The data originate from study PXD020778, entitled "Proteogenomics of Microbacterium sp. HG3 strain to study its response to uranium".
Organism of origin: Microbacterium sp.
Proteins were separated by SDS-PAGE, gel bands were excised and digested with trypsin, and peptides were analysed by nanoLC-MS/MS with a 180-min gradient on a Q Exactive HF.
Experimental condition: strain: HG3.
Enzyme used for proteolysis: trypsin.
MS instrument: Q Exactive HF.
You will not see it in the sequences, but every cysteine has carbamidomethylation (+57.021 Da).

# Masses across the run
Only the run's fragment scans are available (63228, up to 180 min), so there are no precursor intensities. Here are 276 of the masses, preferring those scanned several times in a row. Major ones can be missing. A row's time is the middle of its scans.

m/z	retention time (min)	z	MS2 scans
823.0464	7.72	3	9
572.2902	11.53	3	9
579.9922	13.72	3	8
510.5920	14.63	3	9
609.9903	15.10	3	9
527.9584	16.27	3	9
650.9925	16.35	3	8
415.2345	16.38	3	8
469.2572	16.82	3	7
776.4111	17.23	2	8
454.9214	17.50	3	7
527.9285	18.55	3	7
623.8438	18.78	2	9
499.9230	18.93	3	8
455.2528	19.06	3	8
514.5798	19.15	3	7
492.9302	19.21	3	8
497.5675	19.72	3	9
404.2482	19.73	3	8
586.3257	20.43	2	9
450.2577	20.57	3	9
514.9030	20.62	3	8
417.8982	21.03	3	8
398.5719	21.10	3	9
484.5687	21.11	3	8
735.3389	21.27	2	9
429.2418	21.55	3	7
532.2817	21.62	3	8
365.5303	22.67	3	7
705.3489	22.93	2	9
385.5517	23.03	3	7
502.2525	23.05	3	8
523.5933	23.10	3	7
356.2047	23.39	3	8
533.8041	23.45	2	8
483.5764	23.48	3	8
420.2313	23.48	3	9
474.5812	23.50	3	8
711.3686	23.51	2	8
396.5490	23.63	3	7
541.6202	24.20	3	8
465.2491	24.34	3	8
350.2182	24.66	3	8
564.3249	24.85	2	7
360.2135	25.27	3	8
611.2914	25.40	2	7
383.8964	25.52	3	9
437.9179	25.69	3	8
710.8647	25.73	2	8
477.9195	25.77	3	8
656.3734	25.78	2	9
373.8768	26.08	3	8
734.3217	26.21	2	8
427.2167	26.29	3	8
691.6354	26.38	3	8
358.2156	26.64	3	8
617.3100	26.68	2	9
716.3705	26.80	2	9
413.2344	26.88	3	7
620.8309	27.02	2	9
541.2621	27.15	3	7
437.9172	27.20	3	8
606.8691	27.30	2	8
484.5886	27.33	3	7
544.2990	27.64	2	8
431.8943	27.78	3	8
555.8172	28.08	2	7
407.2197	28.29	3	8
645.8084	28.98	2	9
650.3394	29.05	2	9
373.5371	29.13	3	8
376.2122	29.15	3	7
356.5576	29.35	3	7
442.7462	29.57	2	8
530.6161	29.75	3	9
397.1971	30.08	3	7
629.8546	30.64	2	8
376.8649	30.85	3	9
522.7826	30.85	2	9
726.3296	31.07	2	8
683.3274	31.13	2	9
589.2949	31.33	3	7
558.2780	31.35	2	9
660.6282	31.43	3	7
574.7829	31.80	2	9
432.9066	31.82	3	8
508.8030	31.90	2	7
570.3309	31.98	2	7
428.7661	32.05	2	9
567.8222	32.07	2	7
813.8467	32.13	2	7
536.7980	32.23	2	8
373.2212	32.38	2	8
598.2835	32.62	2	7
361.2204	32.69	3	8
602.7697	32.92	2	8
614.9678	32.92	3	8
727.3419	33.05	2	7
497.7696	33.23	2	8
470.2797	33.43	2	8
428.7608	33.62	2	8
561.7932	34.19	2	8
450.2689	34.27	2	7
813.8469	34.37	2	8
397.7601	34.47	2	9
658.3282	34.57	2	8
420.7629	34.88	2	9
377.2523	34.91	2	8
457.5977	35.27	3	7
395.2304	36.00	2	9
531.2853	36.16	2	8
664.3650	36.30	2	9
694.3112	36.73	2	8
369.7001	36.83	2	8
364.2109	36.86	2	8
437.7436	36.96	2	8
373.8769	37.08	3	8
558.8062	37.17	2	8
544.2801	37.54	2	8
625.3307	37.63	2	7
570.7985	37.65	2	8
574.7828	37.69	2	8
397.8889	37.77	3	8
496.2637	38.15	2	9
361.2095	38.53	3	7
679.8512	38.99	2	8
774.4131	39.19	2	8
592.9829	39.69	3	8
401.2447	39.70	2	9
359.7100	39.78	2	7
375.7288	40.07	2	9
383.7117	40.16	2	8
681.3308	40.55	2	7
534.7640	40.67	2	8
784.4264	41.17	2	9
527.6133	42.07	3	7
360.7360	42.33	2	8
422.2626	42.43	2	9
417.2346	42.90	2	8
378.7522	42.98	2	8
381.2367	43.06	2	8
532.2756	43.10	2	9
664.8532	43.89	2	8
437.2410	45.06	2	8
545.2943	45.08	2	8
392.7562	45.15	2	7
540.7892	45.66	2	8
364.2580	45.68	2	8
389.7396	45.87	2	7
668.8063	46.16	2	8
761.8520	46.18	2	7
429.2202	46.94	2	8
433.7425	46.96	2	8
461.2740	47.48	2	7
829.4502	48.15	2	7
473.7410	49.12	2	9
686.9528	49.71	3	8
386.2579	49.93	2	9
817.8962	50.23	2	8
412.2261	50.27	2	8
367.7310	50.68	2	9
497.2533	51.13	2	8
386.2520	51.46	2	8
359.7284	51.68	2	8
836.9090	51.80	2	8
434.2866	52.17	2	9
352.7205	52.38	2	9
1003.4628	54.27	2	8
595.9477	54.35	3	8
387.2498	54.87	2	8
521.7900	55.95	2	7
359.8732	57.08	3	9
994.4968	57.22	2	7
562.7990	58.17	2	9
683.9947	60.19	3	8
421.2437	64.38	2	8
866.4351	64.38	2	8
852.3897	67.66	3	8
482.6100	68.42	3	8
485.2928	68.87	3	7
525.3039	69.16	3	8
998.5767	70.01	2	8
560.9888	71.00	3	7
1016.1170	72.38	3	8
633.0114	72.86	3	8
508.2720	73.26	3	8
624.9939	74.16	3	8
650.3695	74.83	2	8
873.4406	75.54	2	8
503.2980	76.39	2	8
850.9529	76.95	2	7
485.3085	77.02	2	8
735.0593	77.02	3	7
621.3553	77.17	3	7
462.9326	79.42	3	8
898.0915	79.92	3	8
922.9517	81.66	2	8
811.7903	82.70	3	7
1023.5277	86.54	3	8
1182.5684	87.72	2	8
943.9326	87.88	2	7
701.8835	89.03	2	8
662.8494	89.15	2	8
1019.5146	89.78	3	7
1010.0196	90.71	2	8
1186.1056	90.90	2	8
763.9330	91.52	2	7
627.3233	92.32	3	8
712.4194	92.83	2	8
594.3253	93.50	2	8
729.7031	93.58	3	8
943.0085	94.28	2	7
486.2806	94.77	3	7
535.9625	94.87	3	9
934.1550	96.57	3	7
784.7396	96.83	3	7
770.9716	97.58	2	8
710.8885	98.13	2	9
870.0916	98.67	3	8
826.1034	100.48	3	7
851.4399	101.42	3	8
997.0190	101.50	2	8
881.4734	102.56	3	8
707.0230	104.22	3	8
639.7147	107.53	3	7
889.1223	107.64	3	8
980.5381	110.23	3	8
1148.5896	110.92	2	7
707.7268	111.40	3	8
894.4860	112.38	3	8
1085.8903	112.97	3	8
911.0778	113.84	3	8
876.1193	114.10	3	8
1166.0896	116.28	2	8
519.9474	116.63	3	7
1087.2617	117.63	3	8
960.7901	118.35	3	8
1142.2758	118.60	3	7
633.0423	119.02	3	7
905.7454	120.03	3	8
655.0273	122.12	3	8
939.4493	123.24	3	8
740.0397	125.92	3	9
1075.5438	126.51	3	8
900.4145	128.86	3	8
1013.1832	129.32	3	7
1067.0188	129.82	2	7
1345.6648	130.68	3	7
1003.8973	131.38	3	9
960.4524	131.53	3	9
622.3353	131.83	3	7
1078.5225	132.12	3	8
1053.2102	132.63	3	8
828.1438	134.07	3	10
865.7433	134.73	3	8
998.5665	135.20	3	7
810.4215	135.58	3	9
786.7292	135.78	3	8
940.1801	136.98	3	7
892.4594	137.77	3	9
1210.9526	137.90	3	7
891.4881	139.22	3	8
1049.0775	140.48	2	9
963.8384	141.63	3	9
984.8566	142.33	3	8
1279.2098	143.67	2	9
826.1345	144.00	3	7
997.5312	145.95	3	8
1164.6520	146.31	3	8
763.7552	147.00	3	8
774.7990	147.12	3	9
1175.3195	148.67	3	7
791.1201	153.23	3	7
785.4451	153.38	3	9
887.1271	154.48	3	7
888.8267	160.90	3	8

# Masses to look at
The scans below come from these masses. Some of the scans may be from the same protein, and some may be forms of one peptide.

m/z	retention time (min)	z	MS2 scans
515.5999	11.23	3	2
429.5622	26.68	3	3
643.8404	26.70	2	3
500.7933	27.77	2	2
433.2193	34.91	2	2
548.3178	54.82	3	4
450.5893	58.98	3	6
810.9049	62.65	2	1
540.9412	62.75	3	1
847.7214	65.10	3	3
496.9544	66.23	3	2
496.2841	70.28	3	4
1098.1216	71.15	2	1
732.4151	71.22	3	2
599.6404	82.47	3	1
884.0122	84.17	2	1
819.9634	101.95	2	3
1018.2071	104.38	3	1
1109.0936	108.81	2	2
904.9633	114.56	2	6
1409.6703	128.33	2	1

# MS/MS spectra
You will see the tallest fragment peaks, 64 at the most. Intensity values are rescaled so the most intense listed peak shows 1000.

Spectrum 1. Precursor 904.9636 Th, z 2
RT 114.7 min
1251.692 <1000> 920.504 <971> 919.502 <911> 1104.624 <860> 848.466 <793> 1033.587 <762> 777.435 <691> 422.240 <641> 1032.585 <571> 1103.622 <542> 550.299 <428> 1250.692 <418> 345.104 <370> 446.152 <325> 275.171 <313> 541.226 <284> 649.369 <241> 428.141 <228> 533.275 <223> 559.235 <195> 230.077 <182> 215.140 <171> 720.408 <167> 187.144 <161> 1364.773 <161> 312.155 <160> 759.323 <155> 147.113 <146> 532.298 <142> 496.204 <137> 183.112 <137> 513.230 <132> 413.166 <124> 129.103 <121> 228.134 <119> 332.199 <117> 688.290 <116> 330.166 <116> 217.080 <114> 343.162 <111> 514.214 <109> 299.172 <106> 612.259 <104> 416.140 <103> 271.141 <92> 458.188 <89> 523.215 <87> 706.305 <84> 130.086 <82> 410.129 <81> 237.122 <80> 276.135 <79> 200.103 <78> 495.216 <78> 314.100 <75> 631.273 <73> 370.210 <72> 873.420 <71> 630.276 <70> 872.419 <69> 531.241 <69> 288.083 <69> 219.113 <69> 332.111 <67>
Potential peptides: {"GGDDTLFALAAGAVQFGAK": "99%"}
Source protein: 50S ribosomal protein L27 (rpmA, A0ACD4B9R4, Microbacterium maritypicum)
Fragment assignments:
1251.692 <1000>[?] 920.504 <971>[y10+i] 919.502 <911>[y10] 1104.624 <860>[?] 848.466 <793>[y9] 1033.587 <762>[?] 777.435 <691>[?] 422.240 <641>[y4] 1032.585 <571>[y11] 1103.622 <542>[y12] 550.299 <428>[y5] 1250.692 <418>[y13] 345.104 <370>[b4] 446.152 <325>[b5] 275.171 <313>[y3] 541.226 <284>[b6-18] 649.369 <241>[y6] 428.141 <228>[b5-18] 533.275 <223>[y5-17] 559.235 <195>[b6] 230.077 <182>[b3] 215.140 <171>[int. TL] 720.408 <167>[y7] 187.144 <161>[int. TL-28] 1364.773 <161>[?] 312.155 <160>[int. DTL-18] 759.323 <155>[?] 147.113 <146>[y1] 532.298 <142>[?] 496.204 <137>[?] 183.112 <137>[?] 513.230 <132>[?] 413.166 <124>[?] 129.103 <121>[y1-18] 228.134 <119>[int. VQ] 332.199 <117>[int. LFA] 688.290 <116>[b7-18] 330.166 <116>[int. DTL] 217.080 <114>[int. DT] 343.162 <111>[?] 514.214 <109>[?] 299.172 <106>[int. AVQ] 612.259 <104>[?] 416.140 <103>[?] 271.141 <92>[int. AAGA] 458.188 <89>[?] 523.215 <87>[?] 706.305 <84>[b7] 130.086 <82>[y1-17] 410.129 <81>[?] 237.122 <80>[?] 276.135 <79>[int. QF] 200.103 <78>[int. AAG] 495.216 <78>[?] 314.100 <75>[int. DDT-18] 631.273 <73>[?] 370.210 <72>[?] 873.420 <71>[b9-18+i] 630.276 <70>[?] 872.419 <69>[b9-18] 531.241 <69>[a6] 288.083 <69>[int. GDD] 219.113 <69>[int. FA] 332.111 <67>[int. DDT]

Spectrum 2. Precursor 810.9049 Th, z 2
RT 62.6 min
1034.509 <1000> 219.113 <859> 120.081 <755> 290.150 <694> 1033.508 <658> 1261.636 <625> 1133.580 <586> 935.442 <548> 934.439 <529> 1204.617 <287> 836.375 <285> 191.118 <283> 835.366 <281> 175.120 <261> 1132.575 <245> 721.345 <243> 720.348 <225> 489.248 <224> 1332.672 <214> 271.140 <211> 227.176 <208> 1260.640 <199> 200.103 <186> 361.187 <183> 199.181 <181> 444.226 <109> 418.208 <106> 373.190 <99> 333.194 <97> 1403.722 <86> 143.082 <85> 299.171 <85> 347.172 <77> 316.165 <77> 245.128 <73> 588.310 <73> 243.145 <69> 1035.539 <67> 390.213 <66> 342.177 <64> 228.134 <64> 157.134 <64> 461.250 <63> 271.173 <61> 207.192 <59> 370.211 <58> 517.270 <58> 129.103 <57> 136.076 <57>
Potential peptides: {"FAAAGAVVVDNSSAWR": "90%"}
Source protein: Aspartate-semialdehyde dehydrogenase (NMQ05_13960, A0ACD4B3T0, Microbacterium maritypicum)
Fragment assignments:
1034.509 <1000>[?] 219.113 <859>[b2] 120.081 <755>[immonium F] 290.150 <694>[b3] 1033.508 <658>[y9] 1261.636 <625>[?] 1133.580 <586>[?] 935.442 <548>[y8+i] 934.439 <529>[y8] 1204.617 <287>[?] 836.375 <285>[y7+i] 191.118 <283>[a2] 835.366 <281>[y7] 175.120 <261>[y1] 1132.575 <245>[y10] 721.345 <243>[?] 720.348 <225>[y6] 489.248 <224>[b6] 1332.672 <214>[?] 271.140 <211>[int. AAAG] 227.176 <208>[?] 1260.640 <199>[?] 200.103 <186>[int. AAG] 361.187 <183>[b4] 199.181 <181>[?] 444.226 <109>[?] 418.208 <106>[b5] 373.190 <99>[?] 333.194 <97>[a4] 1403.722 <86>[?] 143.082 <85>[int. AA] 299.171 <85>[int. AGAV] 347.172 <77>[?] 316.165 <77>[?] 245.128 <73>[?] 588.310 <73>[b7] 243.145 <69>[?] 1035.539 <67>[?] 390.213 <66>[a5] 342.177 <64>[?] 228.134 <64>[int. GAV] 157.134 <64>[?] 461.250 <63>[a6] 271.173 <61>[?] 207.192 <59>[?] 370.211 <58>[?] 517.270 <58>[?] 129.103 <57>[?] 136.076 <57>[?]

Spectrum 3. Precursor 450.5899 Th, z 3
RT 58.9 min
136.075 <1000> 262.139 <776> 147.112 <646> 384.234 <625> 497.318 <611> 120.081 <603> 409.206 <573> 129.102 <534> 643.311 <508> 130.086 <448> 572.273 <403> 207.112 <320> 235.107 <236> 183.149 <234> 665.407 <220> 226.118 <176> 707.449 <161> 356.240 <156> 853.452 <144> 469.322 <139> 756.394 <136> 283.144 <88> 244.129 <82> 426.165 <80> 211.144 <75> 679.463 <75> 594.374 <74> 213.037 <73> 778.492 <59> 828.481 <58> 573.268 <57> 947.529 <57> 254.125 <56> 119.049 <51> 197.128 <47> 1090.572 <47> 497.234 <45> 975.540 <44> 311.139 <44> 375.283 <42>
Potential peptides: {"INRLPLAYFDK": "99%"}
Source protein: ABC transporter ATP-binding protein/permease (NMQ05_16250, A0ACD4B4T5, Microbacterium maritypicum)
Fragment assignments:
136.075 <1000>[immonium Y] 262.139 <776>[y2] 147.112 <646>[y1] 384.234 <625>[b3] 497.318 <611>[b4] 120.081 <603>[immonium F] 409.206 <573>[y3] 129.102 <534>[y1-18] 643.311 <508>[y5] 130.086 <448>[y1-17] 572.273 <403>[y4] 207.112 <320>[int. AY-28] 235.107 <236>[int. AY] 183.149 <234>[int. LP-28] 665.407 <220>[?] 226.118 <176>[?] 707.449 <161>[b6] 356.240 <156>[a3] 853.452 <144>[y7] 469.322 <139>[a4] 756.394 <136>[y6] 283.144 <88>[int. YF-28] 244.129 <82>[y2-18] 426.165 <80>[int. YFD] 211.144 <75>[int. LP] 679.463 <75>[a6] 594.374 <74>[b5] 213.037 <73>[?] 778.492 <59>[b7] 828.481 <58>[?] 573.268 <57>[?] 947.529 <57>[?] 254.125 <56>[?] 119.049 <51>[?] 197.128 <47>[?] 1090.572 <47>[?] 497.234 <45>[?] 975.540 <44>[?] 311.139 <44>[int. YF] 375.283 <42>[?]

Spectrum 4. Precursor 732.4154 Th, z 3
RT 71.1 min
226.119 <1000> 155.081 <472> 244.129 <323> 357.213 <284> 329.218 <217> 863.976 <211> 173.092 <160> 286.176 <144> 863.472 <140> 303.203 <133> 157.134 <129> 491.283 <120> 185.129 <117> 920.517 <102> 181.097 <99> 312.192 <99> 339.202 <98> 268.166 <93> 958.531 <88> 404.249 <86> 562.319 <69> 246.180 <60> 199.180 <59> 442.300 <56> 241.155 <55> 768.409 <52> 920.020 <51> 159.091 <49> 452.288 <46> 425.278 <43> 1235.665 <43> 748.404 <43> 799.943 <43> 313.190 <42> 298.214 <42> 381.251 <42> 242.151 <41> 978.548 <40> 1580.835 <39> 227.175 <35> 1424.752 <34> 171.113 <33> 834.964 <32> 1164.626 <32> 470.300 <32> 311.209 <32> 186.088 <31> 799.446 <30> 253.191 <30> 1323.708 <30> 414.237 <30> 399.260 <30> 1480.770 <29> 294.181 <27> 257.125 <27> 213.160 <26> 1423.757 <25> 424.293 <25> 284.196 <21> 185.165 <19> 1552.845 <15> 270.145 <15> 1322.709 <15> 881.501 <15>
Potential peptides: {"ATALLGAGANLQRPLWASTGVK": "99%"}
Fragment assignments:
226.119 <1000>[b3-18] 155.081 <472>[b2-18] 244.129 <323>[b3] 357.213 <284>[b4] 329.218 <217>[a4] 863.976 <211>[y17(2+)+i] 173.092 <160>[b2] 286.176 <144>[y3-17] 863.472 <140>[y17(2+)] 303.203 <133>[y3] 157.134 <129>[int. AL-28] 491.283 <120>[y5] 185.129 <117>[int. AL] 920.517 <102>[y18(2+)+i] 181.097 <99>[?] 312.192 <99>[?] 339.202 <98>[b4-18] 268.166 <93>[?] 958.531 <88>[y9] 404.249 <86>[y4] 562.319 <69>[y6] 246.180 <60>[y2] 199.180 <59>[int. LL-28] 442.300 <56>[a5] 241.155 <55>[?] 768.409 <52>[?] 920.020 <51>[y18(2+)] 159.091 <49>[immonium W] 452.288 <46>[b5-18] 425.278 <43>[?] 1235.665 <43>[?] 748.404 <43>[y7] 799.943 <43>[y15(2+)+i] 313.190 <42>[?] 298.214 <42>[int. ALL] 381.251 <42>[?] 242.151 <41>[int. LQ] 978.548 <40>[?] 1580.835 <39>[?] 227.175 <35>[int. LL] 1424.752 <34>[?] 171.113 <33>[int. LG] 834.964 <32>[y16(2+)] 1164.626 <32>[?] 470.300 <32>[b5] 311.209 <32>[?] 186.088 <31>[int. AN] 799.446 <30>[y15(2+)] 253.191 <30>[?] 1323.708 <30>[?] 414.237 <30>[?] 399.260 <30>[int. TALL] 1480.770 <29>[?] 294.181 <27>[?] 257.125 <27>[int. GAGA] 213.160 <26>[?] 1423.757 <25>[?] 424.293 <25>[?] 284.196 <21>[int. LLG] 185.165 <19>[?] 1552.845 <15>[?] 270.145 <15>[?] 1322.709 <15>[?] 881.501 <15>[?]

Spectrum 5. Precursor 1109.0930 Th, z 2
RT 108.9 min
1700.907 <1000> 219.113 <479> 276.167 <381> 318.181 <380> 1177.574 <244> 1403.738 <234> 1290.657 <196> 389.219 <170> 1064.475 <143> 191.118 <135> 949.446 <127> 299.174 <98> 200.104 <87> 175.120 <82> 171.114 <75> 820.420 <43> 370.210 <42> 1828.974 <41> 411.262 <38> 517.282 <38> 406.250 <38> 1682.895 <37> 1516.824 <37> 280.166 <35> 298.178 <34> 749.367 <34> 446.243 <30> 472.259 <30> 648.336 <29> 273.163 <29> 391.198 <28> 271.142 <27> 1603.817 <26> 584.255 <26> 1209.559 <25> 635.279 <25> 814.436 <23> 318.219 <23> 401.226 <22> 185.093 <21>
Potential peptides: {"AFVAQPSILILDEATSAVDTR": "99%"}
Source protein: ABC transporter ATP-binding protein/permease (NMQ05_16250, A0ACD4B4T5, Microbacterium maritypicum)
Fragment assignments:
1700.907 <1000>[y16] 219.113 <479>[b2] 276.167 <381>[y2] 318.181 <380>[b3] 1177.574 <244>[y11] 1403.738 <234>[y13] 1290.657 <196>[y12] 389.219 <170>[b4] 1064.475 <143>[y10] 191.118 <135>[a2] 949.446 <127>[y9] 299.174 <98>[int. VAQ] 200.104 <87>[int. AQ] 175.120 <82>[y1] 171.114 <75>[int. VA] 820.420 <43>[y8] 370.210 <42>[?] 1828.974 <41>[y17] 411.262 <38>[int. PSIL] 517.282 <38>[b5] 406.250 <38>[?] 1682.895 <37>[y16-18] 1516.824 <37>[y14] 280.166 <35>[int. PSI-18] 298.178 <34>[int. PSI] 749.367 <34>[y7] 446.243 <30>[int. FVAQ] 472.259 <30>[y4-18] 648.336 <29>[y6] 273.163 <29>[?] 391.198 <28>[y3] 271.142 <27>[?] 1603.817 <26>[?] 584.255 <26>[?] 1209.559 <25>[?] 635.279 <25>[?] 814.436 <23>[b8] 318.219 <23>[?] 401.226 <22>[?] 185.093 <21>[int. PS]

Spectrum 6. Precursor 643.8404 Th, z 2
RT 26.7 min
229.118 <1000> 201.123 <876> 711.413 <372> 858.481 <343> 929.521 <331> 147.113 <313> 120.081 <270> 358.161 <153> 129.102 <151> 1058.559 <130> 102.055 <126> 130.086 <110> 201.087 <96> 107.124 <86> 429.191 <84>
Potential peptides: {"VEEAFSGHALVK": "90%"}
Source protein: ABC transporter ATP-binding protein/permease (NMQ05_16250, A0ACD4B4T5, Microbacterium maritypicum)
Fragment assignments:
229.118 <1000>[b2] 201.123 <876>[a2] 711.413 <372>[y7] 858.481 <343>[y8] 929.521 <331>[y9] 147.113 <313>[y1] 120.081 <270>[immonium F] 358.161 <153>[b3] 129.102 <151>[y1-18] 1058.559 <130>[y10] 102.055 <126>[immonium E] 130.086 <110>[y1-17] 201.087 <96>[int. EA] 107.124 <86>[?] 429.191 <84>[b4]

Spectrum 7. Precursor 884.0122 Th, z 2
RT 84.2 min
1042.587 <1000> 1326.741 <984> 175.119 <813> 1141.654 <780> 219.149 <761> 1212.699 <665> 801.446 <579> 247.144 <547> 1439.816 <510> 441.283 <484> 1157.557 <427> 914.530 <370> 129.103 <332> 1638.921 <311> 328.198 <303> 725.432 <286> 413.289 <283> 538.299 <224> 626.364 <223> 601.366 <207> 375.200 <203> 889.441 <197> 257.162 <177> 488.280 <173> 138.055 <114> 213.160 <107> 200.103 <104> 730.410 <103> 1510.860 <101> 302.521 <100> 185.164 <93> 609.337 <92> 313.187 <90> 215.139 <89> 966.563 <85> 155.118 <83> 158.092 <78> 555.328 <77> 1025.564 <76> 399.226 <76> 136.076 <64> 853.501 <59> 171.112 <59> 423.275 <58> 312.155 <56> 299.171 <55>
Potential peptides: {"KGAALNAVQIAEILAER": "99%"}
Source protein: Aspartate-semialdehyde dehydrogenase (NMQ05_13960, A0ACD4B3T0, Microbacterium maritypicum)
Fragment assignments:
1042.587 <1000>[y9] 1326.741 <984>[y12] 175.119 <813>[y1] 1141.654 <780>[y10] 219.149 <761>[?] 1212.699 <665>[y11] 801.446 <579>[y7] 247.144 <547>[?] 1439.816 <510>[y13] 441.283 <484>[b5] 1157.557 <427>[?] 914.530 <370>[y8] 129.103 <332>[?] 1638.921 <311>[y16] 328.198 <303>[b4] 725.432 <286>[b8] 413.289 <283>[a5] 538.299 <224>[b6-17] 626.364 <223>[b7] 601.366 <207>[y5] 375.200 <203>[y3] 889.441 <197>[?] 257.162 <177>[b3] 488.280 <173>[y4] 138.055 <114>[?] 213.160 <107>[?] 200.103 <104>[int. GAA] 730.410 <103>[y6] 1510.860 <101>[y14] 302.521 <100>[?] 185.164 <93>[?] 609.337 <92>[b7-17] 313.187 <90>[int. QIA] 215.139 <89>[?] 966.563 <85>[b10] 155.118 <83>[?] 158.092 <78>[y1-17] 555.328 <77>[b6] 1025.564 <76>[y9-17] 399.226 <76>[?] 136.076 <64>[?] 853.501 <59>[b9] 171.112 <59>[int. AV] 423.275 <58>[b5-18] 312.155 <56>[?] 299.171 <55>[int. ALN]

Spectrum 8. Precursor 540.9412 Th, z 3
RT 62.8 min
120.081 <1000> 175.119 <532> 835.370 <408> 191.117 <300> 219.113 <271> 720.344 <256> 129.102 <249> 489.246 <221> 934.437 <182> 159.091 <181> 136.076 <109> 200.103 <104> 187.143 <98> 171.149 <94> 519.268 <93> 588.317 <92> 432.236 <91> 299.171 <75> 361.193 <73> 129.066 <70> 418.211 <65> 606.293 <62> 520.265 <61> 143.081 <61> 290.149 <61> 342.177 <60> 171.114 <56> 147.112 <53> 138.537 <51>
Same neutral mass as scan 2, in a different charge state and at about the same time. The peaks in common include scan 2's b3, b5, b6, b7, y1, y6, y7 and y8.
Potential peptides: {"FAAAGAVVVDNSSAWR": "99%"}
Source protein: Aspartate-semialdehyde dehydrogenase (NMQ05_13960, A0ACD4B3T0, Microbacterium maritypicum)
Fragment assignments:
120.081 <1000>[immonium F] 175.119 <532>[y1] 835.370 <408>[y7] 191.117 <300>[a2] 219.113 <271>[b2] 720.344 <256>[y6] 129.102 <249>[?] 489.246 <221>[b6] 934.437 <182>[y8] 159.091 <181>[immonium W] 136.076 <109>[?] 200.103 <104>[int. AAG] 187.143 <98>[?] 171.149 <94>[?] 519.268 <93>[y4] 588.317 <92>[b7] 432.236 <91>[y3] 299.171 <75>[int. AGAV] 361.193 <73>[?] 129.066 <70>[int. AG] 418.211 <65>[b5] 606.293 <62>[?] 520.265 <61>[?] 143.081 <61>[int. AA] 290.149 <61>[b3] 342.177 <60>[?] 171.114 <56>[int. AV] 147.112 <53>[?] 138.537 <51>[?]

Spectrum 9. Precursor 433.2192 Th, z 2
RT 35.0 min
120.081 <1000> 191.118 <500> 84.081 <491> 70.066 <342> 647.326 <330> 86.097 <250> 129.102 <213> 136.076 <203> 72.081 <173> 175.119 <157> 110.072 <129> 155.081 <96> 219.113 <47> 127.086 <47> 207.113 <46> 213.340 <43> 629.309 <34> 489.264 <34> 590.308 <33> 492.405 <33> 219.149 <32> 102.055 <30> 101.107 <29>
Potential peptides: {"AFGTQWR": "98%"}
Source protein: ABC transporter ATP-binding protein/permease (NMQ05_16250, A0ACD4B4T5, Microbacterium maritypicum)
Fragment assignments:
120.081 <1000>[immonium F] 191.118 <500>[a2] 84.081 <491>[?] 70.066 <342>[?] 647.326 <330>[y5] 86.097 <250>[?] 129.102 <213>[?] 136.076 <203>[?] 72.081 <173>[?] 175.119 <157>[y1] 110.072 <129>[?] 155.081 <96>[?] 219.113 <47>[b2] 127.086 <47>[?] 207.113 <46>[?] 213.340 <43>[?] 629.309 <34>[y5-18] 489.264 <34>[y3] 590.308 <33>[y4] 492.405 <33>[?] 219.149 <32>[?] 102.055 <30>[?] 101.107 <29>[?]

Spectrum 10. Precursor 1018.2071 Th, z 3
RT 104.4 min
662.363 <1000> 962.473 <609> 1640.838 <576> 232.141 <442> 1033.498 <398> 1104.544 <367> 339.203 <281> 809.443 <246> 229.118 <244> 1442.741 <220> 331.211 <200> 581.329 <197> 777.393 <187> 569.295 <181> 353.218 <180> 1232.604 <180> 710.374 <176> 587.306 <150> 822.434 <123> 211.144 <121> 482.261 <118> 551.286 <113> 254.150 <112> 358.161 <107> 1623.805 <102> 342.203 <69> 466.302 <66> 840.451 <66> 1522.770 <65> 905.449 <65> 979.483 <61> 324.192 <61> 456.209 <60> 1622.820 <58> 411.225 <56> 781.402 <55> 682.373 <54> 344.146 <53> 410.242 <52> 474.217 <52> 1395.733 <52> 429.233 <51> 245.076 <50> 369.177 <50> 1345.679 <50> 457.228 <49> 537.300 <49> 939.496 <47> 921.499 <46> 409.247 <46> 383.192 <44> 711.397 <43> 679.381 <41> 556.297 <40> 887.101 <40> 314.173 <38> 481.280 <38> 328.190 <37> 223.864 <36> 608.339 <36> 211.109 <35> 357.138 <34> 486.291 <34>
Potential peptides: {"EVLSTAPGVVLDEVPTPLQ(+0.98)AAGKDPSFVGR picked at isotope +2": "35%", "EVLSTAPGVVLDEVPTPLQAAGKDPSFVGR picked at isotope +3": "25%", "something unlisted": "40%"}
Source protein: Aspartate-semialdehyde dehydrogenase (NMQ05_13960, A0ACD4B3T0, Microbacterium maritypicum), if the peptide is right
Fragment assignments (best match):
662.363 <1000>[y6] 962.473 <609>[?] 1640.838 <576>[?] 232.141 <442>[y2] 1033.498 <398>[?] 1104.544 <367>[?] 339.203 <281>[?] 809.443 <246>[?] 229.118 <244>[b2] 1442.741 <220>[?] 331.211 <200>[y3] 581.329 <197>[int. PGVVLD] 777.393 <187>[y7] 569.295 <181>[?] 353.218 <180>[int. PGVV] 1232.604 <180>[?] 710.374 <176>[?] 587.306 <150>[?] 822.434 <123>[?] 211.144 <121>[?] 482.261 <118>[int. PLQ(+0.98)AA] 551.286 <113>[?] 254.150 <112>[int. PGV] 358.161 <107>[int. LDE] 1623.805 <102>[?] 342.203 <69>[b3] 466.302 <66>[int. PGVVL] 840.451 <66>[?] 1522.770 <65>[?] 905.449 <65>[?] 979.483 <61>[?] 324.192 <61>[b3-18] 456.209 <60>[?] 1622.820 <58>[?] 411.225 <56>[b4-18] 781.402 <55>[?] 682.373 <54>[?] 344.146 <53>[int. DEV] 410.242 <52>[?] 474.217 <52>[?] 1395.733 <52>[?] 429.233 <51>[b4] 245.076 <50>[?] 369.177 <50>[?] 1345.679 <50>[?] 457.228 <49>[int. VLDE] 537.300 <49>[?] 939.496 <47>[?] 921.499 <46>[?] 409.247 <46>[int. PTPL] 383.192 <44>[?] 711.397 <43>[?] 679.381 <41>[?] 556.297 <40>[?] 887.101 <40>[?] 314.173 <38>[int. LQ(+0.98)A] 481.280 <38>[?] 328.190 <37>[?] 223.864 <36>[?] 608.339 <36>[?] 211.109 <35>[b2-18] 357.138 <34>[?] 486.291 <34>[?]

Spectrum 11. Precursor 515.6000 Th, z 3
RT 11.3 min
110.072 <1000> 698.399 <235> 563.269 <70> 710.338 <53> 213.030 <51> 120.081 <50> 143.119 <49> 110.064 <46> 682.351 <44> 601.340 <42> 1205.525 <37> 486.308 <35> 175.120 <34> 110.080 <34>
Potential peptides: {"(-17.03)-QRGTHFHPGVNVGR": "90%"}
Source protein: 50S ribosomal protein L27 (rpmA, A0ACD4B9R4, Microbacterium maritypicum)
Fragment assignments:
110.072 <1000>[immonium H] 698.399 <235>[y7] 563.269 <70>[b5] 710.338 <53>[b6] 213.030 <51>[?] 120.081 <50>[immonium F] 143.119 <49>[?] 110.064 <46>[?] 682.351 <44>[?] 601.340 <42>[y6] 1205.525 <37>[?] 486.308 <35>[?] 175.120 <34>[y1] 110.080 <34>[?]

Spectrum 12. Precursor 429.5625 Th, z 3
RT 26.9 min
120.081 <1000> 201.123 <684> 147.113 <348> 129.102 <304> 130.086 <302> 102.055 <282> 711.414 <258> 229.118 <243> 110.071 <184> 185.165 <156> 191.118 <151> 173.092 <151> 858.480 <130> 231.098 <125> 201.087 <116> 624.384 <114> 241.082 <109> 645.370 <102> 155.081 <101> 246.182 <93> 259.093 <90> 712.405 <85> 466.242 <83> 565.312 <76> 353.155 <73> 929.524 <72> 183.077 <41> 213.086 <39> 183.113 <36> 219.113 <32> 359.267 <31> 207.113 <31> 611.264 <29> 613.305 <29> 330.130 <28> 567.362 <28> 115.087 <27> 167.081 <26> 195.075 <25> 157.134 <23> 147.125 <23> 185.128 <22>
The same neutral mass as scan 6, at another charge and at about the same time. Recurring here: scan 6's b2, y1, y7, y8 and y9.
Potential peptides: {"VEEAFSGHALVK": "99%"}
Source protein: ABC transporter ATP-binding protein/permease (NMQ05_16250, A0ACD4B4T5, Microbacterium maritypicum)
Fragment assignments:
120.081 <1000>[immonium F] 201.123 <684>[a2] 147.113 <348>[y1] 129.102 <304>[y1-18] 130.086 <302>[y1-17] 102.055 <282>[immonium E] 711.414 <258>[y7] 229.118 <243>[b2] 110.071 <184>[immonium H] 185.165 <156>[?] 191.118 <151>[int. AF-28] 173.092 <151>[int. EA-28] 858.480 <130>[y8] 231.098 <125>[int. EE-28] 201.087 <116>[int. EA] 624.384 <114>[y6] 241.082 <109>[int. EE-18] 645.370 <102>[?] 155.081 <101>[?] 246.182 <93>[y2] 259.093 <90>[int. EE] 712.405 <85>[?] 466.242 <83>[?] 565.312 <76>[?] 353.155 <73>[int. SGHA] 929.524 <72>[y9] 183.077 <41>[int. EA-18] 213.086 <39>[?] 183.113 <36>[?] 219.113 <32>[int. AF] 359.267 <31>[y3] 207.113 <31>[?] 611.264 <29>[?] 613.305 <29>[?] 330.130 <28>[int. EEA] 567.362 <28>[y5] 115.087 <27>[?] 167.081 <26>[?] 195.075 <25>[?] 157.134 <23>[int. AL-28] 147.125 <23>[?] 185.128 <22>[int. AL]

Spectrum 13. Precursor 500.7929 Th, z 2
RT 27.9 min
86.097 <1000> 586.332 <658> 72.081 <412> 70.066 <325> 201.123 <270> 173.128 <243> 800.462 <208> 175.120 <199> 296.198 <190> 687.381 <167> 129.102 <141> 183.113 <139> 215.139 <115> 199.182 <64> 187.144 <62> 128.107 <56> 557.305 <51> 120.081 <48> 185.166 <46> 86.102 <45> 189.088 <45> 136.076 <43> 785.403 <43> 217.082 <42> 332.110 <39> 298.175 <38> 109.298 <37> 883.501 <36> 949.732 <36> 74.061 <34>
Potential peptides: {"VTLTPGAVSR": "90%"}
Fragment assignments:
86.097 <1000>[immonium L/I] 586.332 <658>[y6] 72.081 <412>[immonium V] 70.066 <325>[immonium P] 201.123 <270>[b2] 173.128 <243>[a2] 800.462 <208>[y8] 175.120 <199>[y1] 296.198 <190>[b3-18] 687.381 <167>[y7] 129.102 <141>[?] 183.113 <139>[b2-18] 215.139 <115>[int. TL] 199.182 <64>[?] 187.144 <62>[int. TL-28] 128.107 <56>[?] 557.305 <51>[?] 120.081 <48>[?] 185.166 <46>[?] 86.102 <45>[?] 189.088 <45>[?] 136.076 <43>[?] 785.403 <43>[?] 217.082 <42>[?] 332.110 <39>[?] 298.175 <38>[?] 109.298 <37>[?] 883.501 <36>[y9-18] 949.732 <36>[?] 74.061 <34>[immonium T]

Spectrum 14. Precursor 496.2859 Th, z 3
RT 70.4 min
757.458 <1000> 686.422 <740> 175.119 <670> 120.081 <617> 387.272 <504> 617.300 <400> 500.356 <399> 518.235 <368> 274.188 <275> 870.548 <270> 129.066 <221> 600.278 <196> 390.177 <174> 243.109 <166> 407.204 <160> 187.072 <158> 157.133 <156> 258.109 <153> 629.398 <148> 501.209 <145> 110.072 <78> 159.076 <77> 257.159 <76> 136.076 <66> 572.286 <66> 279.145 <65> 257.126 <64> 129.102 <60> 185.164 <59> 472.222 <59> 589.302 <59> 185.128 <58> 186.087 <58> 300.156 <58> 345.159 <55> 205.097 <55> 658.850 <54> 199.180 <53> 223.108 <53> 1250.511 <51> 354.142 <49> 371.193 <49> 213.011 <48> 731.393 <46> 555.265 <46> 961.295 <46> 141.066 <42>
Potential peptides: {"FGGQQVLAGEIIVR": "99%"}
Source protein: 50S ribosomal protein L27 (rpmA, A0ACD4B9R4, Microbacterium maritypicum)
Fragment assignments:
757.458 <1000>[y7] 686.422 <740>[y6] 175.119 <670>[y1] 120.081 <617>[immonium F] 387.272 <504>[y3] 617.300 <400>[b6] 500.356 <399>[y4] 518.235 <368>[b5] 274.188 <275>[y2] 870.548 <270>[y8] 129.066 <221>[int. AG] 600.278 <196>[b6-17] 390.177 <174>[b4] 243.109 <166>[int. GGQ] 407.204 <160>[?] 187.072 <158>[int. GE] 157.133 <156>[int. LA-28] 258.109 <153>[int. AGE] 629.398 <148>[y5] 501.209 <145>[b5-17] 110.072 <78>[?] 159.076 <77>[int. GE-28] 257.159 <76>[y2-17] 136.076 <66>[?] 572.286 <66>[?] 279.145 <65>[?] 257.126 <64>[int. QQ] 129.102 <60>[?] 185.164 <59>[?] 472.222 <59>[?] 589.302 <59>[?] 185.128 <58>[int. LA] 186.087 <58>[int. GQ] 300.156 <58>[int. GEI] 345.159 <55>[?] 205.097 <55>[b2] 658.850 <54>[?] 199.180 <53>[?] 223.108 <53>[?] 1250.511 <51>[?] 354.142 <49>[?] 371.193 <49>[int. LAGE] 213.011 <48>[?] 731.393 <46>[?] 555.265 <46>[?] 961.295 <46>[?] 141.066 <42>[?]

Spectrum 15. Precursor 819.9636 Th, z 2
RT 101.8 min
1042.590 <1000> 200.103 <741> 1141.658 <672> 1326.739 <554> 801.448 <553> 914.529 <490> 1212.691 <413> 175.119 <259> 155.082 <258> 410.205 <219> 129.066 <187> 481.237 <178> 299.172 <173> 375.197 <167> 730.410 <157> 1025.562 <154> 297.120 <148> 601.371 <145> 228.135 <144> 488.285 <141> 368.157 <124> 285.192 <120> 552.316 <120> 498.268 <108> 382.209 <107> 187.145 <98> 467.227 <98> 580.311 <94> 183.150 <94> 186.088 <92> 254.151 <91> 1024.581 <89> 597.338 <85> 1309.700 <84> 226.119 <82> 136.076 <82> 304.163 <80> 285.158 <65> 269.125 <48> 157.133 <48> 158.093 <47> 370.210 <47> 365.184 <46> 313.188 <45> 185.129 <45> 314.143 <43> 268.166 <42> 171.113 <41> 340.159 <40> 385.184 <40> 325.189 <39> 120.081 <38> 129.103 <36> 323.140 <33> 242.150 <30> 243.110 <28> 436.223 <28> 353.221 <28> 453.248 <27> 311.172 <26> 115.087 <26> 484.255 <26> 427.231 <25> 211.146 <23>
Relative to scan 7, the neutral mass is about 128.10 Da lighter. Shared peaks include that scan's y5, y6, y7, y8, y9, y10, y11 and y12. Shifted by that mass: scan 7's b3 to 129.066 (b2 here), b4 to 200.103 (b3 here), b5 to 313.188 (b4 here), b6 to 427.231 (b5 here), b7 to 498.268 (b6 here).
Potential peptides: {"GAALNAVQIAEILAER": "99%"}
Source protein: Aspartate-semialdehyde dehydrogenase (NMQ05_13960, A0ACD4B3T0, Microbacterium maritypicum)
Fragment assignments:
1042.590 <1000>[y9] 200.103 <741>[b3] 1141.658 <672>[y10] 1326.739 <554>[y12] 801.448 <553>[y7] 914.529 <490>[y8] 1212.691 <413>[y11] 175.119 <259>[y1] 155.082 <258>[?] 410.205 <219>[b5-17] 129.066 <187>[b2] 481.237 <178>[b6-17] 299.172 <173>[int. ALN] 375.197 <167>[y3] 730.410 <157>[y6] 1025.562 <154>[y9-17] 297.120 <148>[?] 601.371 <145>[y5] 228.135 <144>[int. LN] 488.285 <141>[y4] 368.157 <124>[?] 285.192 <120>[a4] 552.316 <120>[?] 498.268 <108>[b6] 382.209 <107>[?] 187.145 <98>[?] 467.227 <98>[?] 580.311 <94>[b7-17] 183.150 <94>[?] 186.088 <92>[int. NA] 254.151 <91>[?] 1024.581 <89>[y9-18] 597.338 <85>[b7] 1309.700 <84>[y12-17] 226.119 <82>[?] 136.076 <82>[?] 304.163 <80>[y2] 285.158 <65>[int. NAV] 269.125 <48>[?] 157.133 <48>[int. AL-28] 158.093 <47>[y1-17] 370.210 <47>[int. AALN] 365.184 <46>[?] 313.188 <45>[b4] 185.129 <45>[int. AL] 314.143 <43>[?] 268.166 <42>[?] 171.113 <41>[int. AV] 340.159 <40>[?] 385.184 <40>[?] 325.189 <39>[?] 120.081 <38>[?] 129.103 <36>[?] 323.140 <33>[?] 242.150 <30>[int. QI] 243.110 <28>[?] 436.223 <28>[?] 353.221 <28>[?] 453.248 <27>[?] 311.172 <26>[?] 115.087 <26>[?] 484.255 <26>[?] 427.231 <25>[b5] 211.146 <23>[?]

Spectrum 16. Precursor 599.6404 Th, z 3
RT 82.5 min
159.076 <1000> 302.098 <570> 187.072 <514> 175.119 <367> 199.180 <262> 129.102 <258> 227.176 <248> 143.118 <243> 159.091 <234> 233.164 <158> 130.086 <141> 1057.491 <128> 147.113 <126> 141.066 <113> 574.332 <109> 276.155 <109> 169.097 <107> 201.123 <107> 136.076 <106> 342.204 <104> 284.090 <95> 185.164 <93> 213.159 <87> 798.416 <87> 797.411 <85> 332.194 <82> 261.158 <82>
Potential peptides: {"DADLILVMEHGDIVEK": "90%"}
Source protein: ABC transporter ATP-binding protein/permease (NMQ05_16250, A0ACD4B4T5, Microbacterium maritypicum)
Fragment assignments:
159.076 <1000>[a2] 302.098 <570>[b3] 187.072 <514>[b2] 175.119 <367>[?] 199.180 <262>[int. LI-28] 129.102 <258>[y1-18] 227.176 <248>[int. LI] 143.118 <243>[?] 159.091 <234>[?] 233.164 <158>[?] 130.086 <141>[y1-17] 1057.491 <128>[y9] 147.113 <126>[y1] 141.066 <113>[?] 574.332 <109>[?] 276.155 <109>[y2] 169.097 <107>[?] 201.123 <107>[?] 136.076 <106>[?] 342.204 <104>[int. DLI] 284.090 <95>[b3-18] 185.164 <93>[int. LV-28] 213.159 <87>[int. LV] 798.416 <87>[y7+i] 797.411 <85>[y7] 332.194 <82>[?] 261.158 <82>[?]

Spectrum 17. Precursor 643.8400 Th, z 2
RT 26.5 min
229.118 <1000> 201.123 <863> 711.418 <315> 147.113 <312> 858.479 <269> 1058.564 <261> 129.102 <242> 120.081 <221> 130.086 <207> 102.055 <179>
The same neutral mass as scan 12, at another charge and at about the same time. The peaks in common include that scan's b2, y1, y7 and y8.
Potential peptides: {"VEEAFSGHALVK": "90%"}
Source protein: ABC transporter ATP-binding protein/permease (NMQ05_16250, A0ACD4B4T5, Microbacterium maritypicum)
Fragment assignments:
229.118 <1000>[b2] 201.123 <863>[a2] 711.418 <315>[y7] 147.113 <312>[y1] 858.479 <269>[y8] 1058.564 <261>[y10] 129.102 <242>[y1-18] 120.081 <221>[immonium F] 130.086 <207>[y1-17] 102.055 <179>[immonium E]

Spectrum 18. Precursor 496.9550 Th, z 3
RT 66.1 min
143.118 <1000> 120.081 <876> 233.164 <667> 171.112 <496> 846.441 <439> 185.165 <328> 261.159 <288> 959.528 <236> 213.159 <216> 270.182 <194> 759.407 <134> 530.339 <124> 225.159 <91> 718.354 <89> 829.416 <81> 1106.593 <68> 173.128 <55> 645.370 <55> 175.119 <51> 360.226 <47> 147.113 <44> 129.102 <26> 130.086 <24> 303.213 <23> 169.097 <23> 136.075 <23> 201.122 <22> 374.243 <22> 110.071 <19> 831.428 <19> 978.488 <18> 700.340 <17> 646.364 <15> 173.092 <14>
Potential peptides: {"GLVLFLSNDNLRK": "75%", "GLVLFISNDNLRK": "25%"}
Source protein: Aspartate-semialdehyde dehydrogenase (NMQ05_13960, A0ACD4B3T0, Microbacterium maritypicum)
Fragment assignments (best match):
143.118 <1000>[a2] 120.081 <876>[immonium F] 233.164 <667>[int. LF-28] 171.112 <496>[b2] 846.441 <439>[y7] 185.165 <328>[int. LV-28] 261.159 <288>[int. LF] 959.528 <236>[b9] 213.159 <216>[int. LV] 270.182 <194>[b3] 759.407 <134>[y6] 530.339 <124>[b5] 225.159 <91>[?] 718.354 <89>[?] 829.416 <81>[y7-17] 1106.593 <68>[y9] 173.128 <55>[int. LS-28] 645.370 <55>[y5] 175.119 <51>[?] 360.226 <47>[int. VLF] 147.113 <44>[y1] 129.102 <26>[y1-18] 130.086 <24>[y1-17] 303.213 <23>[y2] 169.097 <23>[?] 136.075 <23>[?] 201.122 <22>[int. LS] 374.243 <22>[int. LFL] 110.071 <19>[?] 831.428 <19>[?] 978.488 <18>[?] 700.340 <17>[?] 646.364 <15>[?] 173.092 <14>[?]

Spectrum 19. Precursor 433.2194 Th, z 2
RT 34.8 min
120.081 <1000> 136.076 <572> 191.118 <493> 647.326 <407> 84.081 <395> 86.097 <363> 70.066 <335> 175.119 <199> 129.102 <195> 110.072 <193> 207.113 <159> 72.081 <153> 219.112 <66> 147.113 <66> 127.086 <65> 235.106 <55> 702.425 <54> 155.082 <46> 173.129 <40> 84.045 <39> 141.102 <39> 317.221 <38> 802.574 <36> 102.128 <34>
The same precursor as scan 9 and at about the same time. The peaks in common include that scan's b2, y1 and y5.
Potential peptides: {"AFGTQWR": "55%", "something unlisted": "45%"}
Source protein: ABC transporter ATP-binding protein/permease (NMQ05_16250, A0ACD4B4T5, Microbacterium maritypicum), if the peptide is right
Fragment assignments:
120.081 <1000>[immonium F] 136.076 <572>[?] 191.118 <493>[a2] 647.326 <407>[y5] 84.081 <395>[?] 86.097 <363>[?] 70.066 <335>[?] 175.119 <199>[y1] 129.102 <195>[?] 110.072 <193>[?] 207.113 <159>[?] 72.081 <153>[?] 219.112 <66>[b2] 147.113 <66>[?] 127.086 <65>[?] 235.106 <55>[?] 702.425 <54>[?] 155.082 <46>[?] 173.129 <40>[?] 84.045 <39>[immonium Q-17] 141.102 <39>[?] 317.221 <38>[?] 802.574 <36>[?] 102.128 <34>[?]

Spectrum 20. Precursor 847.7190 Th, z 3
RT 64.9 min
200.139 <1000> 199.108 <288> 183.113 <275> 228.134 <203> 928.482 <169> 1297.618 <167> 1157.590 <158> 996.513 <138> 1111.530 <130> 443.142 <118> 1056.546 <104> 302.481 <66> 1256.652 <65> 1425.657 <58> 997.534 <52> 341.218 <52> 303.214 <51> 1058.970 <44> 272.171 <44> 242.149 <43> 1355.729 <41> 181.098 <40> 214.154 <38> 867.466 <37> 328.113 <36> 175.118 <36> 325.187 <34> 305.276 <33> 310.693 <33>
Potential peptides: {"NLPTPDDDTFQWDENSTYVRK": "90%"}
Fragment assignments:
200.139 <1000>[a2] 199.108 <288>[int. PT] 183.113 <275>[?] 228.134 <203>[b2] 928.482 <169>[?] 1297.618 <167>[y10] 1157.590 <158>[?] 996.513 <138>[y8] 1111.530 <130>[y9] 443.142 <118>[int. PDDD] 1056.546 <104>[?] 302.481 <66>[?] 1256.652 <65>[?] 1425.657 <58>[?] 997.534 <52>[?] 341.218 <52>[?] 303.214 <51>[y2] 1058.970 <44>[?] 272.171 <44>[?] 242.149 <43>[?] 1355.729 <41>[?] 181.098 <40>[int. PT-18] 214.154 <38>[?] 867.466 <37>[y7] 328.113 <36>[int. PDD] 175.118 <36>[?] 325.187 <34>[b3] 305.276 <33>[?] 310.693 <33>[?]

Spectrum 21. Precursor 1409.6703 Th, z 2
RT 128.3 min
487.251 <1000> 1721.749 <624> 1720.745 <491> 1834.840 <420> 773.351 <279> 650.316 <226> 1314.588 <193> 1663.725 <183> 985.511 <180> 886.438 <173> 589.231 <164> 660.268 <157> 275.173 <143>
Potential peptides: {"AMEAADALLVLGSDFPYEQFYPDGAK": "90%"}
Fragment assignments:
487.251 <1000>[y5] 1721.749 <624>[y15+i] 1720.745 <491>[y15] 1834.840 <420>[?] 773.351 <279>[b8] 650.316 <226>[y6] 1314.588 <193>[y11] 1663.725 <183>[y14] 985.511 <180>[b10] 886.438 <173>[b9] 589.231 <164>[b6] 660.268 <157>[b7] 275.173 <143>[y3]

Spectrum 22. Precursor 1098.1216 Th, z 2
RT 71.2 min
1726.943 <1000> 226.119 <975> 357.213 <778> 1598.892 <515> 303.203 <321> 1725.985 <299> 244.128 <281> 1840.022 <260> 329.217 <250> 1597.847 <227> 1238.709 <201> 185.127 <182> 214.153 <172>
The same neutral mass as scan 4, at another charge and at about the same time. The peaks in common include that scan's b3, b4 and y3.
Potential peptides: {"ATALLGAGANLQRPLWASTGVK": "60%", "something unlisted": "40%"}
Fragment assignments:
1726.943 <1000>[?] 226.119 <975>[b3-18] 357.213 <778>[b4] 1598.892 <515>[?] 303.203 <321>[y3] 1725.985 <299>[?] 244.128 <281>[b3] 1840.022 <260>[?] 329.217 <250>[a4] 1597.847 <227>[?] 1238.709 <201>[?] 185.127 <182>[int. AL] 214.153 <172>[?]

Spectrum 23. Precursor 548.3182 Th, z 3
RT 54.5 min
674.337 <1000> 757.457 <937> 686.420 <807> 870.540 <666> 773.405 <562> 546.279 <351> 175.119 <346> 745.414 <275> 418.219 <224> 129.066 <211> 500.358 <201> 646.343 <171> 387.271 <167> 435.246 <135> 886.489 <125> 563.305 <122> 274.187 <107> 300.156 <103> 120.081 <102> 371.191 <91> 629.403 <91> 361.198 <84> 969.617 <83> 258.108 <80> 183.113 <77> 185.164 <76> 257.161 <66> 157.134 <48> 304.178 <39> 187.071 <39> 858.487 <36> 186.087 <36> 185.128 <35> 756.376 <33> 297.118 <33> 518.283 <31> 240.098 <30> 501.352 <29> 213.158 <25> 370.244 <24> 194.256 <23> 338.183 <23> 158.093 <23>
Against scan 14, the neutral mass is about 156.10 Da heavier. Shared peaks include scan 14's y1, y2, y3, y4, y5, y6, y7 and y8. Moved by the same mass: that scan's b2 to 361.198 (b3 here), b4 to 546.279 (b5 here), b5 to 674.337 (b6 here), b6 to 773.405 (b7 here).
Potential peptides: {"RFGGQQVLAGEIIVR": "99%"}
Source protein: 50S ribosomal protein L27 (rpmA, A0ACD4B9R4, Microbacterium maritypicum)
Fragment assignments:
674.337 <1000>[b6] 757.457 <937>[y7] 686.420 <807>[y6] 870.540 <666>[y8] 773.405 <562>[b7] 546.279 <351>[b5] 175.119 <346>[y1] 745.414 <275>[a7] 418.219 <224>[b4] 129.066 <211>[int. AG] 500.358 <201>[y4] 646.343 <171>[a6] 387.271 <167>[y3] 435.246 <135>[?] 886.489 <125>[b8] 563.305 <122>[?] 274.187 <107>[y2] 300.156 <103>[int. GEI] 120.081 <102>[immonium F] 371.191 <91>[int. LAGE] 629.403 <91>[y5] 361.198 <84>[b3] 969.617 <83>[y9] 258.108 <80>[int. AGE] 183.113 <77>[?] 185.164 <76>[int. VL-28] 257.161 <66>[y2-17] 157.134 <48>[int. LA-28] 304.178 <39>[b2] 187.071 <39>[int. GE] 858.487 <36>[?] 186.087 <36>[int. GQ] 185.128 <35>[int. LA] 756.376 <33>[b7-17] 297.118 <33>[?] 518.283 <31>[a5] 240.098 <30>[int. AGE-18] 501.352 <29>[?] 213.158 <25>[int. VL] 370.244 <24>[y3-17] 194.256 <23>[?] 338.183 <23>[?] 158.093 <23>[y1-17]

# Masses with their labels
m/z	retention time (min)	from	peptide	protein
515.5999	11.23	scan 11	(-17.03)-QRGTHFHPGVNVGR	rpmA
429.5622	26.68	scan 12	VEEAFSGHALVK	ABC transporter ATP-binding protein/permease (A0ACD4B4T5)
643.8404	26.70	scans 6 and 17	VEEAFSGHALVK	ABC transporter ATP-binding protein/permease (A0ACD4B4T5)
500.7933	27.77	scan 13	VTLTPGAVSR	-
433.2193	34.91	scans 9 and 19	AFGTQWR	ABC transporter ATP-binding protein/permease (A0ACD4B4T5)
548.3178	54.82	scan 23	RFGGQQVLAGEIIVR	rpmA
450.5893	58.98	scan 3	INRLPLAYFDK	ABC transporter ATP-binding protein/permease (A0ACD4B4T5)
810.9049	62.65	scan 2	FAAAGAVVVDNSSAWR	Aspartate-semialdehyde dehydrogenase (A0ACD4B3T0)
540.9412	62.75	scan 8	FAAAGAVVVDNSSAWR	Aspartate-semialdehyde dehydrogenase (A0ACD4B3T0)
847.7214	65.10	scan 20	NLPTPDDDTFQWDENSTYVRK	-
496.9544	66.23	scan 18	GLVLFLSNDNLRK (I or L uncertain)	Aspartate-semialdehyde dehydrogenase (A0ACD4B3T0)
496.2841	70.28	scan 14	FGGQQVLAGEIIVR	rpmA
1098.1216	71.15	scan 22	ATALLGAGANLQRPLWASTGVK (uncertain)	-
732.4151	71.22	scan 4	ATALLGAGANLQRPLWASTGVK	-
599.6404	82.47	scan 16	DADLILVMEHGDIVEK	ABC transporter ATP-binding protein/permease (A0ACD4B4T5)
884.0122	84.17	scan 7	KGAALNAVQIAEILAER	Aspartate-semialdehyde dehydrogenase (A0ACD4B3T0)
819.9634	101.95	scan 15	GAALNAVQIAEILAER	Aspartate-semialdehyde dehydrogenase (A0ACD4B3T0)
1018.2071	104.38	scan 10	EVLSTAPGVVLDEVPTPLQ(+0.98)AAGKDPSFVGR picked at isotope +2 (only a guess)	Aspartate-semialdehyde dehydrogenase (A0ACD4B3T0), if the peptide is right
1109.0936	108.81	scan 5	AFVAQPSILILDEATSAVDTR	ABC transporter ATP-binding protein/permease (A0ACD4B4T5)
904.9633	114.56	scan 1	GGDDTLFALAAGAVQFGAK	rpmA
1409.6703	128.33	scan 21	AMEAADALLVLGSDFPYEQFYPDGAK	-

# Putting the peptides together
- Scans 1, 11, 14 and 23: 4 peptides of 50S ribosomal protein L27 (rpmA, A0ACD4B9R4, Microbacterium maritypicum). These scans cover residues 25-72 of its 85 residues.
- Scans 2, 7, 8, 15 and 18: 4 peptides of Aspartate-semialdehyde dehydrogenase (NMQ05_13960, A0ACD4B3T0, Microbacterium maritypicum). These scans cover residues 90-105 and 323-351 of its 356 residues. Scan 10 may belong here too.
- Scans 3, 5, 6, 9, 12, 16 and 17: 5 peptides of ABC transporter ATP-binding protein/permease (NMQ05_16250, A0ACD4B4T5, Microbacterium maritypicum). These scans cover residues 210-220, 294-300, 309-320, 596-616 and 646-661 of its 753 residues. Scan 19 may belong here too.